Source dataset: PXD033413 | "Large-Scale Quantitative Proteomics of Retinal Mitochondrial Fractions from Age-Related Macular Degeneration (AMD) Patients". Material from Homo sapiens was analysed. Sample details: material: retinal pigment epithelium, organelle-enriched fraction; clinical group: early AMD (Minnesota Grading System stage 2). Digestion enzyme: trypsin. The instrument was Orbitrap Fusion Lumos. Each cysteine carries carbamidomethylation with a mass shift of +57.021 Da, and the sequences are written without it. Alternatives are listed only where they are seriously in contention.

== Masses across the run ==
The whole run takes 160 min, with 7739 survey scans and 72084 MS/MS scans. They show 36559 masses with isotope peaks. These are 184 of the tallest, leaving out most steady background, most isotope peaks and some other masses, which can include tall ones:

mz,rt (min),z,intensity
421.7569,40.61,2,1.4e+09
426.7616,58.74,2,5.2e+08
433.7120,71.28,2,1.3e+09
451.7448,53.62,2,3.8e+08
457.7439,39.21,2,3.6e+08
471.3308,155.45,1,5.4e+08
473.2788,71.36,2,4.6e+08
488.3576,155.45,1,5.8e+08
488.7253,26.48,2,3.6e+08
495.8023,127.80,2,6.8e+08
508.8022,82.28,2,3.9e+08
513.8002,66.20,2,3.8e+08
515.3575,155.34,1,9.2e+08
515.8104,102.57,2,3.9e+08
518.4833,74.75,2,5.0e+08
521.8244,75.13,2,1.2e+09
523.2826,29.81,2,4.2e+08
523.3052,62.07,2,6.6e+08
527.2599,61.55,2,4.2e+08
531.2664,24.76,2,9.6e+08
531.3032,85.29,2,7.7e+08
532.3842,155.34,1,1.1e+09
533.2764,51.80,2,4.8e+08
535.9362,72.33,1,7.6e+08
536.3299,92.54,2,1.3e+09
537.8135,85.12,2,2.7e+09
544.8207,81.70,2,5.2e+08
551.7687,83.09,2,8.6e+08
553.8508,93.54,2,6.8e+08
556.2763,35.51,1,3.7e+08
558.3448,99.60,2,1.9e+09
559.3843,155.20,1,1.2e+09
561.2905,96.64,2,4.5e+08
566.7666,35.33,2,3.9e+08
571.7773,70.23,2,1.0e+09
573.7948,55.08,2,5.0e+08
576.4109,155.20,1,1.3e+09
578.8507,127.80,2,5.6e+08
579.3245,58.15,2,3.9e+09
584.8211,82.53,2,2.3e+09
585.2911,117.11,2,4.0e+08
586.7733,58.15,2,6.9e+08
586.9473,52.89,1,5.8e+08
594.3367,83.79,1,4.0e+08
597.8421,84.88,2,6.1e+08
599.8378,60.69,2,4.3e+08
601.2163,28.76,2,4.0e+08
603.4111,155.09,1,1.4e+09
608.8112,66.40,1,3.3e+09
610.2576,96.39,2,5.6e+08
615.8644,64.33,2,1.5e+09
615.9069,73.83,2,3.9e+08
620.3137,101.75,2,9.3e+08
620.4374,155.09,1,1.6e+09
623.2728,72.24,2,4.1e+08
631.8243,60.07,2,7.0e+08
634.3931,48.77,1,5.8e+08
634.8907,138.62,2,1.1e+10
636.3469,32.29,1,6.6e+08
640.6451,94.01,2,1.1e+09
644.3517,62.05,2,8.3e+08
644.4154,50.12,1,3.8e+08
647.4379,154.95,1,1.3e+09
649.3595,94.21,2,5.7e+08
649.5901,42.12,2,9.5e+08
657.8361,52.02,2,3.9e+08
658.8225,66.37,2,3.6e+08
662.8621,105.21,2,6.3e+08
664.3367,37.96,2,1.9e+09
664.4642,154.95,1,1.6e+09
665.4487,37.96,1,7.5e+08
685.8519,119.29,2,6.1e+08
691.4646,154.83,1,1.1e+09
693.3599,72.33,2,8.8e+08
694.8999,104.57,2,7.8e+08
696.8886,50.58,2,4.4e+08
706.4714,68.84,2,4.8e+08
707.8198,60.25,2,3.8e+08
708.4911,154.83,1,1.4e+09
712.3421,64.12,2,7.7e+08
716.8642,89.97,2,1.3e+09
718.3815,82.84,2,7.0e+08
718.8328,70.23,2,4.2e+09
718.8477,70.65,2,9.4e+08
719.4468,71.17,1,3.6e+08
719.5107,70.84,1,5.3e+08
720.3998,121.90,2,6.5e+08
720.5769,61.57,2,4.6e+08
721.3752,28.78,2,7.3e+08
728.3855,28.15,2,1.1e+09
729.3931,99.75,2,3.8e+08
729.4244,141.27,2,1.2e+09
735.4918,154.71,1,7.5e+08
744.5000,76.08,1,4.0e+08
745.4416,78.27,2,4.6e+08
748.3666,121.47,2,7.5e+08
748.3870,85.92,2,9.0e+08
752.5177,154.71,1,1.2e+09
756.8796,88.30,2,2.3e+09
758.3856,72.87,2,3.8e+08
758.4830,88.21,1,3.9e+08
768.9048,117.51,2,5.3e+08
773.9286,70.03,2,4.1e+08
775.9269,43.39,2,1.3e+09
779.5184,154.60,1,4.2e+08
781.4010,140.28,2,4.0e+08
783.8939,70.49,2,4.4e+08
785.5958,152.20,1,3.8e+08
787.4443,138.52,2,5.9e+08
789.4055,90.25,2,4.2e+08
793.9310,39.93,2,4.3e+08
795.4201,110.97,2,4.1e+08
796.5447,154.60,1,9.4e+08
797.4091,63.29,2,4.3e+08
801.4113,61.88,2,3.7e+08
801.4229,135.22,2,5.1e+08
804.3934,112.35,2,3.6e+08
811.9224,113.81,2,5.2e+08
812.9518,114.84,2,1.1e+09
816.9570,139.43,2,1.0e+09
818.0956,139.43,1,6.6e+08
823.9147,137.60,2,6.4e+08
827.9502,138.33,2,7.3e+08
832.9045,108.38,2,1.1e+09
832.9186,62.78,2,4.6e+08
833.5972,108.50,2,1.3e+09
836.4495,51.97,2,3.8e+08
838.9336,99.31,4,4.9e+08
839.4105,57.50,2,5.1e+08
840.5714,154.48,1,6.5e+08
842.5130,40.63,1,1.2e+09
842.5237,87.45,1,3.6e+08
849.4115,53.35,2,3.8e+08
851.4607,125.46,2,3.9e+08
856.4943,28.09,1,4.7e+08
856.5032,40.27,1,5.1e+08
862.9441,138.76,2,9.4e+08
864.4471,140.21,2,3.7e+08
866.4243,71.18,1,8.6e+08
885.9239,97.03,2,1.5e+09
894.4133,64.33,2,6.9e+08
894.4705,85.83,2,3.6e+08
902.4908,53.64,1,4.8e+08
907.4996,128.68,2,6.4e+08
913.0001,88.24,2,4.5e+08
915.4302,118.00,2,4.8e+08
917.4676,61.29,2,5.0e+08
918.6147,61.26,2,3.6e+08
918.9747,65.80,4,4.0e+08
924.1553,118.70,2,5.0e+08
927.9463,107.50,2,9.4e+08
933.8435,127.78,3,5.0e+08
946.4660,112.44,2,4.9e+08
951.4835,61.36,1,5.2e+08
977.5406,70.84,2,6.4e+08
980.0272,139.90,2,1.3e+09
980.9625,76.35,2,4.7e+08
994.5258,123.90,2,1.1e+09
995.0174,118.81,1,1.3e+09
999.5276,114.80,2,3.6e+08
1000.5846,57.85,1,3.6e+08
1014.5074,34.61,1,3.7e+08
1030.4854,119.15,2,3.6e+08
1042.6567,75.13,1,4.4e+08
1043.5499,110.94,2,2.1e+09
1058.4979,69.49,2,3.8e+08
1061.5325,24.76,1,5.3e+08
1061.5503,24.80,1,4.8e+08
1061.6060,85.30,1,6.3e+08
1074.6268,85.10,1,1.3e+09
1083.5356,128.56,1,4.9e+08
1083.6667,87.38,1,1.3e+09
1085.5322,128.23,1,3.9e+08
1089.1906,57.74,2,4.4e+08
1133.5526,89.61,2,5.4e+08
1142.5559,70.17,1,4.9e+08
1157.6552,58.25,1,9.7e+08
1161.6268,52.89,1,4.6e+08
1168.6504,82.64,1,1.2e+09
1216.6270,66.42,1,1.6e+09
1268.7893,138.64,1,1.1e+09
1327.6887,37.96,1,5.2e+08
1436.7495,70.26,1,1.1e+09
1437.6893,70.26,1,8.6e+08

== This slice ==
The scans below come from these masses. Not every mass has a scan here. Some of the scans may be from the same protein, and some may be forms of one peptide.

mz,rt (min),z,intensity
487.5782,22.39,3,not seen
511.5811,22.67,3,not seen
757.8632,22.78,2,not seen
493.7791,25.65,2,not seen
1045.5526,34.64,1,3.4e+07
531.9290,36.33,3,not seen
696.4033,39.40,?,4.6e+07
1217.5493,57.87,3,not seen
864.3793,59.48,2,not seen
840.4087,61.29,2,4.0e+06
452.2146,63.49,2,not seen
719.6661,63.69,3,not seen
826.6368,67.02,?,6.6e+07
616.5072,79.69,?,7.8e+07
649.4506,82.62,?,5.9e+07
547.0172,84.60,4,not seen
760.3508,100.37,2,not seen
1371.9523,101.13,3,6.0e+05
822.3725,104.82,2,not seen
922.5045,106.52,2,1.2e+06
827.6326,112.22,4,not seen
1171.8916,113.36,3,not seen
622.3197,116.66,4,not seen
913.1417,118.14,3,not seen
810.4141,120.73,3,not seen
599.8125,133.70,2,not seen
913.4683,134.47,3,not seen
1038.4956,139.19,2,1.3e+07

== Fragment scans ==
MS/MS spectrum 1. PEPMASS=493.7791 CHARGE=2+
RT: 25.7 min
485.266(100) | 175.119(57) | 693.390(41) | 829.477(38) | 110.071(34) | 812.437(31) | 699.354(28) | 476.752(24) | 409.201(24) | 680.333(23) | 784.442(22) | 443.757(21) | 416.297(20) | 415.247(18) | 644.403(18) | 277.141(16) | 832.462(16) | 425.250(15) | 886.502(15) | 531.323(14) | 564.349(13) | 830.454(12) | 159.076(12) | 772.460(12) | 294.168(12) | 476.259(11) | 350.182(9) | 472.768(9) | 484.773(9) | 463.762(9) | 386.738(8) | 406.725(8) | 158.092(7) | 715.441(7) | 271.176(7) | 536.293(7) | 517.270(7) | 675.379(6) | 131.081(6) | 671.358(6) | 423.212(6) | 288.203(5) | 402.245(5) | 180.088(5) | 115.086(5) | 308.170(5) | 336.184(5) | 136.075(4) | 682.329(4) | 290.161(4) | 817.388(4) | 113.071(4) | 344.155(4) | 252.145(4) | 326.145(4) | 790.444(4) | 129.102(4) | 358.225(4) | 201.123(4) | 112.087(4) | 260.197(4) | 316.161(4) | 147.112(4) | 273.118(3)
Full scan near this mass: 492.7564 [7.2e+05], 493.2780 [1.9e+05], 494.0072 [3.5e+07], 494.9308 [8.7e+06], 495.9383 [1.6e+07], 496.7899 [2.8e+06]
Best hit: HRELYLR, high
Source protein: Very-long-chain (3R)-3-hydroxyacyl-CoA dehydratase 3 (HACD3, Q9P035)
Marked peaks: immonium H 110.071, immonium R-NH3 112.087, immonium Y 136.075, y1-NH3 158.092, y1 175.119, y2-NH3 271.176, b2-NH3 277.141, y2 288.203, b2 294.168, b5++ 350.182, b6++ 406.725, b3 423.212, y6++ 425.250, parent-H2O++ 484.773, parent-NH3++ 485.266, b4 536.293, y4 564.349, a5 671.358, y5-H2O 675.379, b5-NH3 682.329, y5 693.390, b5 699.354, a6 784.442, b6 812.437, y6-NH3 832.462

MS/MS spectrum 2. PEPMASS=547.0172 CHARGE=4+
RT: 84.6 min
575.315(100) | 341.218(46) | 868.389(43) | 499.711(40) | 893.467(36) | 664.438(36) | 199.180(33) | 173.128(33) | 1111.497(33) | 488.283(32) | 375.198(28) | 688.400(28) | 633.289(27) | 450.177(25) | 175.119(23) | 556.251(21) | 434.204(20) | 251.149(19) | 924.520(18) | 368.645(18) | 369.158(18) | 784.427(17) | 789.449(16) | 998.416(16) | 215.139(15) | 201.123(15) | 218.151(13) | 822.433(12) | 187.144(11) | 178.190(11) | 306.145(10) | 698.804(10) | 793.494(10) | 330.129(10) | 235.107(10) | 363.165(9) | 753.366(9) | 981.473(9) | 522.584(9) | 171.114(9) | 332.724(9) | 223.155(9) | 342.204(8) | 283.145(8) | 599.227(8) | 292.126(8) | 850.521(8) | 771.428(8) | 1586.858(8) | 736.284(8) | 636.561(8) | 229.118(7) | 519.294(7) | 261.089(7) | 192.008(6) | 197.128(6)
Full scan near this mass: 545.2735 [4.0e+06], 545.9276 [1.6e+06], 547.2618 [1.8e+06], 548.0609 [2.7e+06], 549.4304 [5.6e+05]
Best hit: HMGASDHYVLPGMTLSLAER, high
Source protein: N-acetylaspartate synthetase (NAT8L, Q8N9F0)
Marked peaks: internal LS-CO 173.128, y1 175.119, internal TL-CO 187.144, internal TL-H2O 197.128, internal LS 201.123, internal TL 215.139, b7++ 368.645, y3 375.198, b8++ 450.177, y4 488.283, b9++ 499.711, b10++ 556.251, y5 575.315, b6 599.227, b12++ 633.289, y6 688.400, b13++ 698.804, b7 736.284, y7-H2O 771.428, y7 789.449, b9 998.416, b10 1111.497

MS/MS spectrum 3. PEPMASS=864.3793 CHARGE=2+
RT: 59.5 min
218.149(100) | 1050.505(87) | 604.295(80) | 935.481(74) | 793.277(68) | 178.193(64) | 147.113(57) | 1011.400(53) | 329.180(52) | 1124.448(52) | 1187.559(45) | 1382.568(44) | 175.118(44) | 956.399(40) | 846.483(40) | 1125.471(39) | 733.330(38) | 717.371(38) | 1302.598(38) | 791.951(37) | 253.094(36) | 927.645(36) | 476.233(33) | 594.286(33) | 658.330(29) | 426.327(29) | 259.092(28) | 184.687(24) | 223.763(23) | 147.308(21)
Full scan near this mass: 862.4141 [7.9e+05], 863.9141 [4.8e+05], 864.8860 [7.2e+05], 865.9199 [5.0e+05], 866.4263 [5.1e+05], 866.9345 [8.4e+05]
Best hit: FDYDHDAFLGAEEAK, high
Source protein: Calumenin (CALU, O43852)
Marked peaks: y1 147.113, y2 218.149, internal DH 253.094, internal EE 259.092, y3-H2O 329.180, y4 476.233, y11++ 594.286, y6 604.295, y7 717.371, y13++ 733.330, b6 793.277, y9 935.481, y10 1050.505, y11 1187.559, y12 1302.598

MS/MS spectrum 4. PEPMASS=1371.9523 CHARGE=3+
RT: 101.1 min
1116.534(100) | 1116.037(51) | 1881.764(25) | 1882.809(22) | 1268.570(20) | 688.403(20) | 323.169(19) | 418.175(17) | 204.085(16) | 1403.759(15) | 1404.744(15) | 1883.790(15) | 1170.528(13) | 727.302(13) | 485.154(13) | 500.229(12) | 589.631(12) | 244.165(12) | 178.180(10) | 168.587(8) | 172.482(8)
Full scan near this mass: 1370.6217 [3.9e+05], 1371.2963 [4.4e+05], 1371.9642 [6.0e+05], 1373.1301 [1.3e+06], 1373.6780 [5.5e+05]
Best hit: unidentified

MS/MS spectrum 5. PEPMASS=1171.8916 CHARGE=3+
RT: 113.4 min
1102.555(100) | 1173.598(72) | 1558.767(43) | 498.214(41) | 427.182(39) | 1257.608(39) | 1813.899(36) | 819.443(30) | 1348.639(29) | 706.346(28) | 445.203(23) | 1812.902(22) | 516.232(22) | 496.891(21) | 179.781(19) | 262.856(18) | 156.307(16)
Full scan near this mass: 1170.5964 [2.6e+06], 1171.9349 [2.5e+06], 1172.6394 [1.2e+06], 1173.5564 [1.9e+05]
Best hit: DDLTAVQGTTPYTHSNPGTPINMPWLGSTQTGR, low
Source protein: DmX-like protein 1 (DMXL1, Q9Y485), if the peptide is right
Marked peaks: b4-H2O 427.182, b5-H2O 498.214, b5 516.232, y7 706.346, y8 819.443, y10 1102.555, y25-H2O++ 1348.639, y17 1812.902, y17 13C 1813.899

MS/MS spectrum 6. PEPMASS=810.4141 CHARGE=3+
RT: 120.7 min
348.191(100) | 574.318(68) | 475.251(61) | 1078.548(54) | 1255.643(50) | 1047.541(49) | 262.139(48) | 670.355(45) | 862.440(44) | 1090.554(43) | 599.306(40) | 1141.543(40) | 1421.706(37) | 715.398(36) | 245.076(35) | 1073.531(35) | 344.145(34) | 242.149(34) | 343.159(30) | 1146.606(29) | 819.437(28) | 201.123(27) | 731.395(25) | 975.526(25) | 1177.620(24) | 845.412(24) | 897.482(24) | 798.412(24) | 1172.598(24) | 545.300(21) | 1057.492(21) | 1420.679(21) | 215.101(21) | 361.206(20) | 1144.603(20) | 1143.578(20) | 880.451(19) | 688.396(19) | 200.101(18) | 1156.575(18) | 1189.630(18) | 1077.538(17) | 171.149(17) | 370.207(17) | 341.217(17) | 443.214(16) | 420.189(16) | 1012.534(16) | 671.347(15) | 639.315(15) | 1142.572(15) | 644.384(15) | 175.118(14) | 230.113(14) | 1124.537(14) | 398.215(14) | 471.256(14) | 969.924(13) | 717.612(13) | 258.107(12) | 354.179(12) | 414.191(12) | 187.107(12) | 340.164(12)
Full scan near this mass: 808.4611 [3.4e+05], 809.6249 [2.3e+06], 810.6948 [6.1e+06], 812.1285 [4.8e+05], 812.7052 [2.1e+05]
Best hit: LQQTQAQVDEVVDIMR[Deamidated]VNVDK, fairly high
Source protein: Vesicle-associated membrane protein 2 (VAMP2, P63027)
Marked peaks: internal VD-CO 187.107, internal QA 200.101, internal VD 215.101, internal QT 230.113, b2 242.149, internal DE 245.076, y2 262.139, internal QVD 343.159, internal VDE 344.145, y3 361.206, b3 370.207, internal VDEV 443.214, b4 471.256, y4 475.251, y5 574.318, b5 599.306, b6 670.355, y6 731.395, b7 798.412, y7-NH3 845.412, y7 862.440, y15++ 880.451, b8 897.482, y8 975.526, y9-NH3 1073.531, y9 1090.554, b10-NH3 1124.537, b10 1141.543, y10-NH3 1172.598, y10 1189.630

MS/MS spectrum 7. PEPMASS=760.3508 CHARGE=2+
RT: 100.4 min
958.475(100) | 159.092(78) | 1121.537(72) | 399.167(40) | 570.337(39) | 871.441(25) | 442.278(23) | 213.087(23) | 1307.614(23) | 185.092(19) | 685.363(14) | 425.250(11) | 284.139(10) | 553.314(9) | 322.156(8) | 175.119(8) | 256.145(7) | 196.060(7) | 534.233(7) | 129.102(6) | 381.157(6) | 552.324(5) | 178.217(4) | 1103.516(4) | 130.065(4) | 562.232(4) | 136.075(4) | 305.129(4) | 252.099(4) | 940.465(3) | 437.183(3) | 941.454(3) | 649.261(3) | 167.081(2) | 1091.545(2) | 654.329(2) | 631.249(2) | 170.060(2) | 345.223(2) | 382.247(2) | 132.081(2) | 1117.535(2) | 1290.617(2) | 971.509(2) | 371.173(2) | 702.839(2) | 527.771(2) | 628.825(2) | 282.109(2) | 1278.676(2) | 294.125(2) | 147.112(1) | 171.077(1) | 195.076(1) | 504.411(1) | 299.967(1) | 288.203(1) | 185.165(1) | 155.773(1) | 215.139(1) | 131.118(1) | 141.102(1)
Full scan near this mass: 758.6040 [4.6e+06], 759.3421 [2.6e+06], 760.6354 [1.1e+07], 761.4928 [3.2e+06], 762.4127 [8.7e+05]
Best hit: DPWYSWDQPGLR, high
Source protein: NADH dehydrogenase [ubiquinone] 1 beta subcomplex subunit 8, mitochondrial (NDUFB8, O95169)
Marked peaks: immonium Y 136.075, immonium W 159.092, y1 175.119, a2 185.092, b2-H2O 195.076, b2 213.087, internal PW-CO 256.145, internal PW 284.139, y2 288.203, y3 345.223, a3 371.173, b3-H2O 381.157, b3 399.167, y4-NH3 425.250, internal WYS 437.183, y4 442.278, a4 534.233, y5-NH3 553.314, b4 562.232, y5 570.337, b5-H2O 631.249, b5 649.261, y6 685.363, y11++ 702.839, y7 871.441, y8-H2O 940.465, y8-NH3 941.454, y8 958.475, y9-H2O 1103.516, y9 1121.537, y10 1307.614

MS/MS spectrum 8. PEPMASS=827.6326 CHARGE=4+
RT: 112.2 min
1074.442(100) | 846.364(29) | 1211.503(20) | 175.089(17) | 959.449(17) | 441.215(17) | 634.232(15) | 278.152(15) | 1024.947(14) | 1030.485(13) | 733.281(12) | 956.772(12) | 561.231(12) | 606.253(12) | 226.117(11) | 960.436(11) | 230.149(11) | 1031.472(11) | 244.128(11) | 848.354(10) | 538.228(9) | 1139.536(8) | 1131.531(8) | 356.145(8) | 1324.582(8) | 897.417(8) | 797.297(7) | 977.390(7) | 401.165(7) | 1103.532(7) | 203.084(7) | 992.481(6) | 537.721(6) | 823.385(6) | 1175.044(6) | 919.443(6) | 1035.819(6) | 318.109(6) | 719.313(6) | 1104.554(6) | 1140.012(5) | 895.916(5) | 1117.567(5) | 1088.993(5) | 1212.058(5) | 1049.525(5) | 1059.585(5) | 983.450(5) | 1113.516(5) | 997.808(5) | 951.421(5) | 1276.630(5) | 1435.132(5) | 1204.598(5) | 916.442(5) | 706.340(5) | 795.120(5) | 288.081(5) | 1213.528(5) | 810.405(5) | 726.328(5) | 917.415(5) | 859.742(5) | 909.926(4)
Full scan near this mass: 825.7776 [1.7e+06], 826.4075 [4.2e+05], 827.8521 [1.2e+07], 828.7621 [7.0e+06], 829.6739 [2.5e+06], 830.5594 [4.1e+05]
Best hit: MADKDGDLIATKEEFTAFLHPEEYDYMK, high
Source protein: Calumenin (CALU, O43852)
Marked peaks: a2 175.089, b2 203.084, internal TK 230.149, internal DK 244.128, y2 278.152, internal DGD 288.081, b3 318.109, internal PEE 356.145, internal DGDL 401.165, y3 441.215, y8++ 537.721, y4-H2O 538.228, b5 561.231, y9++ 606.253, internal PEEYD 634.232, y5 719.313, y17+++ 726.328, b7 733.281, internal PEEYDY 797.297, parent-NH3++++ 823.385, b8 846.364, y6 848.354, y14++ 895.916, y22+++ 897.417, b17-H2O++ 909.926, y23+++ 916.442, y15-H2O++ 951.421, b9 959.449, y15++ 960.436, y7 977.390, b18-H2O++ 983.450, b18++ 992.481, y16++ 1024.947, b10 1030.485, y26+++ 1035.819, y8 1074.442, y17++ 1088.993, a11 1103.532, b11-H2O 1113.516, b11 1131.531, y19++ 1175.044, y9 1211.503, y10 1324.582

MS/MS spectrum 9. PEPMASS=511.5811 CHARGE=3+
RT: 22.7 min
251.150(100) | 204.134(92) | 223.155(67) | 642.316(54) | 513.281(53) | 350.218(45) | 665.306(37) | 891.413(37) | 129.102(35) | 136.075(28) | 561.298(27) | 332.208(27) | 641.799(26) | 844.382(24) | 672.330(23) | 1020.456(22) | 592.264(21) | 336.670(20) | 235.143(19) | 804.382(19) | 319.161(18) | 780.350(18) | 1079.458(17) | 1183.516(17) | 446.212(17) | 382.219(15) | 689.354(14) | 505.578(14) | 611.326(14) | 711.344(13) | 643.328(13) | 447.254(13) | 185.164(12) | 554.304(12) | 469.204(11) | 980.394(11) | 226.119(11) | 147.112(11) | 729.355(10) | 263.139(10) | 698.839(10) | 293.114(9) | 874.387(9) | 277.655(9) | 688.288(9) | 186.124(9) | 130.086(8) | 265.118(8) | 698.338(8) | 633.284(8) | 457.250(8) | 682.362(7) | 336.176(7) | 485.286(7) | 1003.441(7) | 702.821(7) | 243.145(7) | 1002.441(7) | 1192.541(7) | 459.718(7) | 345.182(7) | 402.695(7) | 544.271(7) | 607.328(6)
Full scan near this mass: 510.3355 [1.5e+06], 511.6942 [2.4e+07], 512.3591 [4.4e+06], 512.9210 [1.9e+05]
Best hit: HLVYESDQNKDGK, high
Source protein: Calumenin (CALU, O43852)
Marked peaks: y1-H2O 129.102, y1-NH3 130.086, immonium Y 136.075, y1 147.112, y2-H2O 186.124, y2 204.134, a2 223.155, internal VY-CO 235.143, internal NK 243.145, b2 251.150, internal VY 263.139, internal YE-CO 265.118, internal YE 293.114, y3 319.161, b3-H2O 332.208, y6-H2O++ 336.176, y6-NH3++ 336.670, y6++ 345.182, b3 350.218, y7++ 402.695, y8++ 446.212, y4 447.254, a4 485.286, parent-H2O+++ 505.578, b4 513.281, y5-NH3 544.271, y5 561.298, y10++ 592.264, y11-NH3++ 633.284, y11++ 641.799, b11++ 665.306, y6-NH3 672.330, y6 689.354, y12++ 698.338, y12++ 13C 698.839, b6-H2O 711.344, b6 729.355, y7 804.382, b7 844.382, y8-NH3 874.387, y8 891.413, y9-H2O 1002.441, y9-H2O 13C 1003.441, y9 1020.456, y10 1183.516

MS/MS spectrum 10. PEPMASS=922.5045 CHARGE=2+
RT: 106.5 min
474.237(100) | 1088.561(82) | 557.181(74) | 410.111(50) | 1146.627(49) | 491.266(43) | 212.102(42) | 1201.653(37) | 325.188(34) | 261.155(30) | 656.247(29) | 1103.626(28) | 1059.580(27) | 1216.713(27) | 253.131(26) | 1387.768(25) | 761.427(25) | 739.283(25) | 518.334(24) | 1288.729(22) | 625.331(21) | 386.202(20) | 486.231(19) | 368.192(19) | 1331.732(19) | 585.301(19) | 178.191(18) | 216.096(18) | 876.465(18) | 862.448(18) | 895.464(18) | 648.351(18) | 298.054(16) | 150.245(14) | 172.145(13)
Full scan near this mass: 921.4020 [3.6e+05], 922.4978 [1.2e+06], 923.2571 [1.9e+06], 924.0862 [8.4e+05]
Best hit: AVNTQALSGAGILR[Deamidated]MVNK, low
Source protein: Sorting nexin-2 (SNX2, O60749), if the peptide is right
Marked peaks: internal SGA 216.096, y2 261.155, b4-H2O 368.192, b4 386.202, y4-NH3 474.237, y4 491.266, b6 585.301, y5 648.351, y6 761.427, b10-H2O 895.464, y10 1059.580, y11 1146.627

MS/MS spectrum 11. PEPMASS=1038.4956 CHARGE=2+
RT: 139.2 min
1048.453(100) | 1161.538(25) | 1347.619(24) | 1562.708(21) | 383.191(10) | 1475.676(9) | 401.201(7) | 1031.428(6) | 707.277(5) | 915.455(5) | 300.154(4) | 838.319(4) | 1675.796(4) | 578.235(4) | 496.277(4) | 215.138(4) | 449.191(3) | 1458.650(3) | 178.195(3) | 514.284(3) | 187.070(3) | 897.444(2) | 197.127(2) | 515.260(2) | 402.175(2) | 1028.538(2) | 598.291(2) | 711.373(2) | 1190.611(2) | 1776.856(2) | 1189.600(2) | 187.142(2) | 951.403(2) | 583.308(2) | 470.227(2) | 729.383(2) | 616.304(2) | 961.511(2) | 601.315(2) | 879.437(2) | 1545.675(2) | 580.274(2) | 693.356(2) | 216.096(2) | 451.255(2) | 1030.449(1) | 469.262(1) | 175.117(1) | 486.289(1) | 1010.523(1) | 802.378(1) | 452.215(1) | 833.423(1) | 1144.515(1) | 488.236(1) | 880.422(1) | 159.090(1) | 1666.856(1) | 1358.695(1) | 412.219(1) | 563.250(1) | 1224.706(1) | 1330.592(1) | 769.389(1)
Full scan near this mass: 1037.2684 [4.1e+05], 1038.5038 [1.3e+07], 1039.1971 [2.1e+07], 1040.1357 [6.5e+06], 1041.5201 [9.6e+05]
Best hit: GEITLSQWIPLMEENCR, high
Source protein: Bifunctional epoxide hydrolase 2 (EPHX2, P34913)
Marked peaks: immonium W 159.090, y1 175.117, b2 187.070, internal IT-CO 187.142, internal IT-H2O 197.127, internal IT 215.138, internal SQ 216.096, b3 300.154, b4-H2O 383.191, b4 401.201, internal SQW 402.175, y3 449.191, a5 486.289, b5-H2O 496.277, b5 514.284, internal LSQW 515.260, y4 578.235, b6-H2O 583.308, b6 601.315, y5 707.277, b7-H2O 711.373, b7 729.383, y6 838.319, y14-NH3++ 880.422, b8-H2O 897.444, b8 915.455, y7 951.403, b9-H2O 1010.523, b9 1028.538, y8-H2O 1030.449, y8-NH3 1031.428, y8 1048.453, y9-NH3 1144.515, y9 1161.538, y10-NH3 1330.592, y10 1347.619, y11-NH3 1458.650, y11 1475.676, y12-NH3 1545.675, y12 1562.708, y13 1675.796, y14 1776.856

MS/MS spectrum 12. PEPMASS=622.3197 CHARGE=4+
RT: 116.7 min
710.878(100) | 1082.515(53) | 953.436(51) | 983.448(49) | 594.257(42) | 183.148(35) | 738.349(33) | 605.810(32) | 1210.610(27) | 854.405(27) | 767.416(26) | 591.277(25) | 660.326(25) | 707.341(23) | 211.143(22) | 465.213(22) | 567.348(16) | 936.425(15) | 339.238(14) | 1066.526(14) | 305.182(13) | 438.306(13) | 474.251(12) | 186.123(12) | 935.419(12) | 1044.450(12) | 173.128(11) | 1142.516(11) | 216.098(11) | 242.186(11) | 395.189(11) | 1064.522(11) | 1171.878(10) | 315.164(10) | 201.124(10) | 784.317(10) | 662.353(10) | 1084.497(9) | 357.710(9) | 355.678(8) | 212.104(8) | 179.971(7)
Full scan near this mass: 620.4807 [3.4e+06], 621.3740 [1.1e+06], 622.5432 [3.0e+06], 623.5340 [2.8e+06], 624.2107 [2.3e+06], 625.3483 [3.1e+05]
Best hit: GKEFEFSQLPLKVEFLECSAK, high
Source protein: Signal recognition particle receptor subunit beta (SRPRB, Q9Y5M8)
Marked peaks: internal LP-CO 183.148, b2 186.123, y2-NH3 201.124, internal LP 211.143, internal SQ 216.098, internal LK 242.186, y3 305.182, b3 315.164, internal PLK 339.238, internal PLKV 438.306, y4 465.213, y12+++ 474.251, internal PLKVE 567.348, b5 591.277, y5 594.257, y10++ 605.810, y11++ 662.353, y6 707.341, y12++ 710.878, b6 738.349, y13++ 767.416, y7 854.405, b8-H2O 935.419, b8-NH3 936.425, b8 953.436, y8 983.448, y9-H2O 1064.522, b9 1066.526, y9 1082.515, y10 1210.610

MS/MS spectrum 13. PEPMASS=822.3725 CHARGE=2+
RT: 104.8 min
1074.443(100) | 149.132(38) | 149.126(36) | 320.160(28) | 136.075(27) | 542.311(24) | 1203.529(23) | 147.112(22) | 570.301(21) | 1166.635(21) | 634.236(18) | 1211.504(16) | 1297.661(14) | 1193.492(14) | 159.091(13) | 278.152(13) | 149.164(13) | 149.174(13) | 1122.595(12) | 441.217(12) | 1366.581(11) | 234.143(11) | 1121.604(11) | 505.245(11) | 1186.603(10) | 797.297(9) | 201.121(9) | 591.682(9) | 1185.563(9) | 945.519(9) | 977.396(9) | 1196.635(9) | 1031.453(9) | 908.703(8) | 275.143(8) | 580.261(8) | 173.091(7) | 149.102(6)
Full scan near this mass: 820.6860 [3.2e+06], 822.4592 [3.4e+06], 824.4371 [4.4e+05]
Compared with scan 8, the neutral mass is about 1663.77 Da lighter. The peaks in common include scan 8's y2, y3, y7, y8 and y9.
Best hit: TAFLHPEEYDYMK, high
Source protein: Calumenin (CALU, O43852)
Marked peaks: immonium Y 136.075, y1 147.112, b2 173.091, y2 278.152, b3 320.160, y3 441.217, a5 542.311, b5 570.301, internal PEEYD 634.236, internal PEEYDY 797.297, y7 977.396, y8 1074.443, y9-H2O 1193.492, b10 1203.529, y9 1211.504, b11 1366.581

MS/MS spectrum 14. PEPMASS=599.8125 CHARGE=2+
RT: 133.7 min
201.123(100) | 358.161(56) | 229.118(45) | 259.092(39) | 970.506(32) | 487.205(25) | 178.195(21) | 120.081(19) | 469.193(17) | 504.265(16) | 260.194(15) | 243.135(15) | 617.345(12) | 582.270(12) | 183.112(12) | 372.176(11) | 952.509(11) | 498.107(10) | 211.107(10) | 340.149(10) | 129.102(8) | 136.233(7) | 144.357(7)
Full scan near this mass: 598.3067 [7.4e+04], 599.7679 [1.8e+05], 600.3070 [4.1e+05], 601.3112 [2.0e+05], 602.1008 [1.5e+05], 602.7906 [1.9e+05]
Best hit: DIEE[Dehydrated]IIDELK, low; DIE[Dehydrated]EIIDELK, very low
Localization is not certain.
Source protein: NADH dehydrogenase [ubiquinone] flavoprotein 2, mitochondrial (NDUFV2, P19404)
Marked peaks (best match): y1-H2O 129.102, a2 201.123, b2-H2O 211.107, b2 229.118, internal IE 243.135, y2 260.194, b3-H2O 340.149, b3 358.161, b4 469.193, y4 504.265, b5 582.270, y5 617.345, y8-H2O 952.509, y8 970.506

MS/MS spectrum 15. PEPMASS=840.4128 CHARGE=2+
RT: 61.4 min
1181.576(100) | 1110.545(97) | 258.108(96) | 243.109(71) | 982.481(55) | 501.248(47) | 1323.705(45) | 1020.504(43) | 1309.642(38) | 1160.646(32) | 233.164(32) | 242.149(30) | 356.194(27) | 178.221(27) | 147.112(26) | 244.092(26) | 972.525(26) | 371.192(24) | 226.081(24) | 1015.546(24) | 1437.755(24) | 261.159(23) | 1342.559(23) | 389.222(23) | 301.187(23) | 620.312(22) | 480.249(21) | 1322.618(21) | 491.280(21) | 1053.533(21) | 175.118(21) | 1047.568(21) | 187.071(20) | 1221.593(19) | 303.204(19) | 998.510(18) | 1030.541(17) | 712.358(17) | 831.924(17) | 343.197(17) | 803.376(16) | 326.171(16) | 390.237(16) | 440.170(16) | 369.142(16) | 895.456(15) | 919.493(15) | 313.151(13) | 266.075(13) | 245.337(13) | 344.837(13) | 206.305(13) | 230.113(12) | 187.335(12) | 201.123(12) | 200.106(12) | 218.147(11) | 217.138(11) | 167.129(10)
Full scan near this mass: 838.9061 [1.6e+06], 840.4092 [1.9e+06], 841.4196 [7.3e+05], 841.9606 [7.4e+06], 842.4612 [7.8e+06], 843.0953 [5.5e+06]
Best hit: unknown

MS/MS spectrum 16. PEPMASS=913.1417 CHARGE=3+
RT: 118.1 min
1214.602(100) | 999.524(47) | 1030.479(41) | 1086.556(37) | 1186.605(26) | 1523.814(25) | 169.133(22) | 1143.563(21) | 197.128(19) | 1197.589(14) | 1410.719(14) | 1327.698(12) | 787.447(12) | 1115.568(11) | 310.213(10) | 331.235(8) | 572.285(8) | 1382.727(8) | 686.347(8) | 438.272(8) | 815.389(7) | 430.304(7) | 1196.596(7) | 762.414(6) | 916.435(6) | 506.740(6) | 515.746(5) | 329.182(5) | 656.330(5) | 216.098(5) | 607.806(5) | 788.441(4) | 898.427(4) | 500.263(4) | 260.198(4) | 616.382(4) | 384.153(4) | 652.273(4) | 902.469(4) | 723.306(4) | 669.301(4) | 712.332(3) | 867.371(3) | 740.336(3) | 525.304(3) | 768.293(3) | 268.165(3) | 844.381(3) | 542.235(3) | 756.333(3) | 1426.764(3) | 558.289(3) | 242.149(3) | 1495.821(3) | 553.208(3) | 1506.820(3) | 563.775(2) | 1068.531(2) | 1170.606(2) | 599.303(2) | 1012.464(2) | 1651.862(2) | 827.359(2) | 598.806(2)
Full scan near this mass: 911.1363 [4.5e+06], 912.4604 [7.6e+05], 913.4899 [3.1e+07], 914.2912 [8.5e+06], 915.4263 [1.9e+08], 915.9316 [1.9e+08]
Best hit: SVDRLDETNLAPVLQSPDGNWVALK, high
Source protein: Rab effector MyRIP (MYRIP, Q8NFW9)
Marked peaks: internal PV-CO 169.133, internal PV 197.128, internal TN 216.098, internal LQ 242.149, y2 260.198, internal APV 268.165, internal PVL 310.213, internal TNL 329.182, y3 331.235, internal PDGN 384.153, y4 430.304, internal PVLQ 438.272, y9++ 500.263, b9-H2O++ 506.740, b9++ 515.746, internal PVLQS 525.304, b10-NH3++ 563.775, b10++ 572.285, b11-H2O++ 598.806, b11-H2O++ 13C 599.303, b11++ 607.806, y5 616.382, b12++ 656.330, internal PDGNWV 669.301, b6 686.347, b14++ 762.414, y7 787.447, b7 815.389, b8-H2O 898.427, y8 902.469, b8 916.435, y9 999.524, b9-H2O 1012.464, b9 1030.479, y10 1086.556, a10 1115.568, b10 1143.563, a11 1186.605, b11-H2O 1196.596, b11 1214.602, y12 1327.698, a13 1382.727, b13 1410.719, y13 1426.764, b14 1523.814, b15 1651.862

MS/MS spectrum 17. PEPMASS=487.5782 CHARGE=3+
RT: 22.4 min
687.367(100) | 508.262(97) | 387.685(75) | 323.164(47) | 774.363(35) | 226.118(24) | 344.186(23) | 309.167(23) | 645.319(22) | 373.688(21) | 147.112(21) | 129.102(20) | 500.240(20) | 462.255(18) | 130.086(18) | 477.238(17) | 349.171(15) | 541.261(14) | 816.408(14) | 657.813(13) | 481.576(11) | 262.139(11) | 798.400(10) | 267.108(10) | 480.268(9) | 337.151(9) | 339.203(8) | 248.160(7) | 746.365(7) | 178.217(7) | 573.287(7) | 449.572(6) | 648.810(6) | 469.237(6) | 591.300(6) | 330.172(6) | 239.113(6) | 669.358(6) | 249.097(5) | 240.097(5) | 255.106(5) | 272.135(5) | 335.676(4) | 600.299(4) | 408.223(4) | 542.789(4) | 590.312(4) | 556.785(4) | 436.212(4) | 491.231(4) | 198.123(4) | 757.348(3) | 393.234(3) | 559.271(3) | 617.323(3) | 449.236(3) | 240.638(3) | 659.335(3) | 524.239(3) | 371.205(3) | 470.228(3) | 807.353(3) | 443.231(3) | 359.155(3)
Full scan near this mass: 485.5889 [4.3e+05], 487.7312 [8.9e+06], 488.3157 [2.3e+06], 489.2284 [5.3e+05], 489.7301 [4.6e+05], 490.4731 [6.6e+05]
Best hit: DRVHHEPQLSDK, high
Source protein: Calumenin (CALU, O43852)
Marked peaks: y1-H2O 129.102, y1-NH3 130.086, y1 147.112, internal PQ-CO 198.123, internal PQ 226.118, internal HE-CO 239.113, internal HE-H2O 249.097, b2-NH3 255.106, y2 262.139, internal HE 267.108, b2 272.135, b5++ 323.164, y6-NH3++ 335.676, internal PQL 339.203, y6++ 344.186, y3 349.171, b3 371.205, b6++ 387.685, internal RVH 393.234, b7++ 436.212, y11+++ 449.236, y4 462.255, y8++ 477.238, a4 480.268, parent-H2O+++ 481.576, b4-NH3 491.231, b8++ 500.240, b4 508.262, internal PQLSD 541.261, b9++ 556.785, y5-NH3 573.287, y5 590.312, b10++ 600.299, a5 617.323, b5 645.319, b11-H2O++ 648.810, b11++ 657.813, y6-H2O 669.358, y6 687.367, a6 746.365, b6 774.363, y7-H2O 798.400, y7 816.408

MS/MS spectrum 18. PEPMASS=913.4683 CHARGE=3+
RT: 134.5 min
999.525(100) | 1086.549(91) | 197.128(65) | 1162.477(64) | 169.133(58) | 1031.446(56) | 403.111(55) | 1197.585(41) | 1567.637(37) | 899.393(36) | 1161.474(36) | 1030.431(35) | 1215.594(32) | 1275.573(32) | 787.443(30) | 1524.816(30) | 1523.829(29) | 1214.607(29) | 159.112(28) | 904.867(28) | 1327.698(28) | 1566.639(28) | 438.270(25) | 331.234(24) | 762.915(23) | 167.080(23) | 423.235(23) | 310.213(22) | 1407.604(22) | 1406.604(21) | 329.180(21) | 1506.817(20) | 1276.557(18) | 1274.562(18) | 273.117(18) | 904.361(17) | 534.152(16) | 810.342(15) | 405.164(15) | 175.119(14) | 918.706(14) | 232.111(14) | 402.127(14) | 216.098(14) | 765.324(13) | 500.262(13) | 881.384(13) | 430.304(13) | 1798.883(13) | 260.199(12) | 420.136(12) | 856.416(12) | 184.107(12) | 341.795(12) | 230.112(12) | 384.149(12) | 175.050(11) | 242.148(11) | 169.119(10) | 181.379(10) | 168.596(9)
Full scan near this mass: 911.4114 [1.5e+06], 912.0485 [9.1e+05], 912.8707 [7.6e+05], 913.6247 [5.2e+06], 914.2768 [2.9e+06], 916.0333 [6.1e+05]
Best hit: SVDRLDETN[Deamidated]LAPVLQSPDGNWVALK, very low; SVDR[Deamidated]LDETNLAPVLQSPDGNWVALK, very low
Localization is not certain.
Source protein: Rab effector MyRIP (MYRIP, Q8NFW9), if the peptide is right
Marked peaks (best match): a2 159.112, y2 260.199, internal PVL 310.213, internal LQS 329.180, y3 331.234, internal PDGN 384.149, y4 430.304, internal PVLQ 438.270, y9++ 500.262, y7 787.443, b8-NH3 899.393, y9 999.525, b9 1031.446, y10 1086.549, b11-H2O 1197.585, y11 1214.607, b11 1215.594, y12 1327.698, y14-NH3 1506.817, y14 1523.829, b14 1524.816

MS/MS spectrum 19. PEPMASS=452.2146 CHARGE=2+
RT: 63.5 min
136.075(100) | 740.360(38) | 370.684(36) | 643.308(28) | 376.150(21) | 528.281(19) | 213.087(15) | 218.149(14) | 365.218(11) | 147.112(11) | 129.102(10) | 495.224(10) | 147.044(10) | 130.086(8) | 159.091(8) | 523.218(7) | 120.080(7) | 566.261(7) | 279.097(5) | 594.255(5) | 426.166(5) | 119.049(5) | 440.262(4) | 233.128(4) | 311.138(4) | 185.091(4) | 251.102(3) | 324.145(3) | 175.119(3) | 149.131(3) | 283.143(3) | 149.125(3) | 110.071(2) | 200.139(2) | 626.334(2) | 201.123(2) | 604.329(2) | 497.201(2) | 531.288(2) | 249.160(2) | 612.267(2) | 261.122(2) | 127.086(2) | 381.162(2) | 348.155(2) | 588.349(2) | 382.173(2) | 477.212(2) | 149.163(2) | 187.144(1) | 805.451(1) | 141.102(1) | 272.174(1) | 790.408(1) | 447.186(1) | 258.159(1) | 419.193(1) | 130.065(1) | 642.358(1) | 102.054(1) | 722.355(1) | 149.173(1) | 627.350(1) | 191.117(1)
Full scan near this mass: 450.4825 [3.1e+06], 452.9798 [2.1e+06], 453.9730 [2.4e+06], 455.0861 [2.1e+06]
Best hit: YPDYFAK, high
Source protein: NADH dehydrogenase [ubiquinone] 1 beta subcomplex subunit 9 (NDUFB9, Q9Y6M9)
Marked peaks: immonium F 120.080, y1-H2O 129.102, y1-NH3 130.086, immonium Y 136.075, y1 147.112, internal PD-CO 185.091, y2-H2O 200.139, y2-NH3 201.123, internal PD 213.087, y2 218.149, a2 233.128, internal DY-CO 251.102, b2 261.122, internal DY 279.097, internal YF-CO 283.143, internal YF 311.138, a3 348.155, y3 365.218, y6++ 370.684, b3 376.150, internal YFA 382.173, internal DYF 426.166, internal DYFA 497.201, internal PDYF 523.218, y4 528.281, internal PDYFA 594.255, y5 643.308, y6-H2O 722.355, y6 740.360

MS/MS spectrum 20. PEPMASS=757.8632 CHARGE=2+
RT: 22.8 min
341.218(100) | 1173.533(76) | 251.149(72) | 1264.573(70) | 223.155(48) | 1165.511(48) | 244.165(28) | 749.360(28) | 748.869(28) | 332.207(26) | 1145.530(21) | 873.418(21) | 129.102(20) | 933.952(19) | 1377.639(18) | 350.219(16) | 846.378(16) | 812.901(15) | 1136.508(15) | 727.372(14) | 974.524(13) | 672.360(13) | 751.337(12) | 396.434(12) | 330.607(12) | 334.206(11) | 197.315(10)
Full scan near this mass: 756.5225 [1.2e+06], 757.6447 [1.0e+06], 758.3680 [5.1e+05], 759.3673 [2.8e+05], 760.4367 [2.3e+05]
Best hit: HLVYESD[Dehydrated]QNKDGK, very low; HLVYESDQNKD[Dehydrated]GK, very low; HLVYES[Dehydrated]DQNKDGK, very low
Localization is not certain.
Source protein: Calumenin (CALU, O43852), if the peptide is right
Marked peaks (best match): y1-H2O 129.102, a2 223.155, b2 251.149, b3-H2O 332.207, b3 350.219, parent-H2O++ 748.869, parent-NH3++ 749.360, y8 873.418, y10 1165.511, y11 1264.573, y12 1377.639

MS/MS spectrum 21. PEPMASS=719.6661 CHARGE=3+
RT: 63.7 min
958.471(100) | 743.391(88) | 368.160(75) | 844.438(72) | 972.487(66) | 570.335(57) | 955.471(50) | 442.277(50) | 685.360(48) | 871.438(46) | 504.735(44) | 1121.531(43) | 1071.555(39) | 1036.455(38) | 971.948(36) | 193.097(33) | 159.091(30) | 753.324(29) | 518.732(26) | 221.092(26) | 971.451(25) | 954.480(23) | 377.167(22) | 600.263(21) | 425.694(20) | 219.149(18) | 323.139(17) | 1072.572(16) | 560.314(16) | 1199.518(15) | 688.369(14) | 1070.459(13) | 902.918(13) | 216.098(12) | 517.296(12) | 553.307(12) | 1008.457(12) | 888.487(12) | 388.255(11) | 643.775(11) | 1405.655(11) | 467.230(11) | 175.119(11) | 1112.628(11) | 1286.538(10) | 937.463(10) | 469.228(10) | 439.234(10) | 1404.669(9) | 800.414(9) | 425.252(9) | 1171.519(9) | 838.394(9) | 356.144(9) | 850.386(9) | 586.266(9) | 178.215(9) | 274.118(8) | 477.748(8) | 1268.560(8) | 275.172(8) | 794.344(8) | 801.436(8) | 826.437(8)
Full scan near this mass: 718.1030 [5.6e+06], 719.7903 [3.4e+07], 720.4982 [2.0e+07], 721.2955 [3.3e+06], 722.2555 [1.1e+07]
Relative to scan 7, the neutral mass is about 637.29 Da heavier. Recurring here: scan 7's y1, y4, y5, y6, y7, y8 and y9. Moved by the same mass: that scan's b2 to 850.386 (b7 here), b3 to 1036.455 (b8 here), b4 to 1199.518 (b9 here), b5 to 1286.538 (b10 here).
Best hit: SQHERDPWYSWDQPGLR, high
Source protein: NADH dehydrogenase [ubiquinone] 1 beta subcomplex subunit 8, mitochondrial (NDUFB8, O95169)
Marked peaks: immonium W 159.091, y1 175.119, b2 216.098, internal SW 274.118, b6-H2O++ 368.160, b6++ 377.167, y4-NH3 425.252, b7++ 425.694, y4 442.277, b8++ 518.732, y5-NH3 553.307, y5 570.335, b9++ 600.263, b10++ 643.775, y6 685.360, b6 753.324, y13++ 838.394, b7 850.386, y7 871.438, y14++ 902.918, y8 958.471, y15++ 971.451, y15++ 13C 971.948, a8 1008.457, b8 1036.455, y9 1121.531, a9 1171.519, b9 1199.518, b10 1286.538, y11 1404.669

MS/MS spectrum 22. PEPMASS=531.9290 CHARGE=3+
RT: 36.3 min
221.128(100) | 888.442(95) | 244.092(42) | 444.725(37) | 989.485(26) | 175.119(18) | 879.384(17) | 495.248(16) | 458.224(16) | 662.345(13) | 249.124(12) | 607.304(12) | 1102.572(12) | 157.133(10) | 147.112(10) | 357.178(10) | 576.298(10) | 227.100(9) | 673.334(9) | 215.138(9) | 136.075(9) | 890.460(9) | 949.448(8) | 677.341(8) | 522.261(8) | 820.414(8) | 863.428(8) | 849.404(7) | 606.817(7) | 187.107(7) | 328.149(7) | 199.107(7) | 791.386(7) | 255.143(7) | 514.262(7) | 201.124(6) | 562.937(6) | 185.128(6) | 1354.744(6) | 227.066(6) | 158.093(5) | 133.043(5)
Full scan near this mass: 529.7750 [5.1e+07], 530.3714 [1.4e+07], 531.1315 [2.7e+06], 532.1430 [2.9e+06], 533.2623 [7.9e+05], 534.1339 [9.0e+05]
Best hit: TFDQLTPEE[Methyl]SKER, low; TFDQLTPEESKE[Methyl]R, low; TFDQLTPEESK[Methyl]ER, very low
Localization is not certain.
Source protein: Calumenin (CALU, O43852)
Marked peaks (best match): y1-NH3 158.093, y1 175.119, internal TP 199.107, internal LT 215.138, a2 221.128, internal PE 227.100, internal DQ 244.092, b2 249.124, internal TPE 328.149, internal DQL 357.178, y7++ 444.725, internal DQLT 458.224, y8++ 495.248, y10-H2O++ 606.817, y10-NH3++ 607.304, y5 662.345, y11++ 673.334, y6 791.386, y7 888.442, y8 989.485, y9 1102.572

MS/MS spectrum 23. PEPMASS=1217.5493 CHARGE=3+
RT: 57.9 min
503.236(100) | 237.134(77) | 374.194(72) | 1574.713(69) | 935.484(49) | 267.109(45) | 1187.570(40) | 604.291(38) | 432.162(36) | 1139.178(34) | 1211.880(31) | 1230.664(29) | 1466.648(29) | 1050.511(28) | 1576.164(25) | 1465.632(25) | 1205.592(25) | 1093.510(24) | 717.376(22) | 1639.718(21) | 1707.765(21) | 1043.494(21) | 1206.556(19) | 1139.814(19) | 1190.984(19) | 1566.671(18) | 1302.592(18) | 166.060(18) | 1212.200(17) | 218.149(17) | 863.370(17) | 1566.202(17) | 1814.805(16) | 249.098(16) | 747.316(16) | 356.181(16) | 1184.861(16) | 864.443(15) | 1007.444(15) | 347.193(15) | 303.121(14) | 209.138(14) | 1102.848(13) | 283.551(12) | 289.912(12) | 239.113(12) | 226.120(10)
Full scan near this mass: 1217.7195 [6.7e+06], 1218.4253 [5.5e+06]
Against scan 3, this peptide measures about 1922.88 Da heavier. Recurring here: that scan's y2, y6, y7, y9, y10, y11 and y12.
Best hit: VHHEPQLSDKVHN[Deamidated]DAQSFDYDHDAFLGAEEAK, fairly high
Source protein: Calumenin (CALU, O43852)
Marked peaks: a2 209.138, y2 218.149, internal PQ 226.120, b2 237.134, internal HE-CO 239.113, internal HE-H2O 249.098, internal HE 267.109, y3 347.193, b3-H2O 356.181, b3 374.194, b4 503.236, y6 604.291, y7 717.376, y8 864.443, y9 935.484, y18++ 1007.444, b9 1043.494, y10 1050.511, b19++ 1093.510, y11 1187.570, y21++ 1190.984, parent-NH3+++ 1211.880, y12 1302.592, y28-NH3++ 1566.202, y28++ 1574.713, y30++ 1707.765, y16 1814.805

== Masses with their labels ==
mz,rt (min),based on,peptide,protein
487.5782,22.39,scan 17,DRVHHEPQLSDK,CALU
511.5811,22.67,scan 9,HLVYESDQNKDGK,CALU
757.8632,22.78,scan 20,HLVYESD[Dehydrated]QNKDGK (only a guess),"CALU, if the peptide is right"
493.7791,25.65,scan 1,HRELYLR,HACD3
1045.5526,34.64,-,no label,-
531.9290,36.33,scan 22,TFDQLTPEE[Methyl]SKER (site uncertain),CALU
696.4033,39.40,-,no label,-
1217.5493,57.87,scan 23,VHHEPQLSDKVHN[Deamidated]DAQSFDYDHDAFLGAEEAK,CALU
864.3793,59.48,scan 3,FDYDHDAFLGAEEAK,CALU
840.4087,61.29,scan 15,no label,-
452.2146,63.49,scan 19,YPDYFAK,NDUFB9
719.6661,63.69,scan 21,SQHERDPWYSWDQPGLR,NDUFB8
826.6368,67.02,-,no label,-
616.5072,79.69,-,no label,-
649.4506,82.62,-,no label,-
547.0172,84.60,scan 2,HMGASDHYVLPGMTLSLAER,NAT8L
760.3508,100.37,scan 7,DPWYSWDQPGLR,NDUFB8
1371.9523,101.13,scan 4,no label,-
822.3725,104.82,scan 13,TAFLHPEEYDYMK,CALU
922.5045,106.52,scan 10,AVNTQALSGAGILR[Deamidated]MVNK (only a guess),"SNX2, if the peptide is right"
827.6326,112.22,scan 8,MADKDGDLIATKEEFTAFLHPEEYDYMK,CALU
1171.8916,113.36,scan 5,DDLTAVQGTTPYTHSNPGTPINMPWLGSTQTGR (uncertain),"DMXL1, if the peptide is right"
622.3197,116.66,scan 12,GKEFEFSQLPLKVEFLECSAK,SRPRB
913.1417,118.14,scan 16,SVDRLDETNLAPVLQSPDGNWVALK,MYRIP
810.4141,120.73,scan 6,LQQTQAQVDEVVDIMR[Deamidated]VNVDK,VAMP2
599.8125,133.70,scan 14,DIEE[Dehydrated]IIDELK (site uncertain),NDUFV2
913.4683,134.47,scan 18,SVDRLDETN[Deamidated]LAPVLQSPDGNWVALK (only a guess),"MYRIP, if the peptide is right"
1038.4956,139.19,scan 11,GEITLSQWIPLMEENCR,EPHX2

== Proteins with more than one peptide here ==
- Scans 3, 8, 9, 13, 17, 22 and 23: 7 peptides of Calumenin (CALU, O43852). These scans cover residues 26-72, 162-189 and 272-284 of its 315 residues. Scan 20 may belong here too.
- Scans 7 and 21: 2 peptides of NADH dehydrogenase [ubiquinone] 1 beta subcomplex subunit 8, mitochondrial (NDUFB8, O95169). These scans cover residues 82-98 of its 186 residues.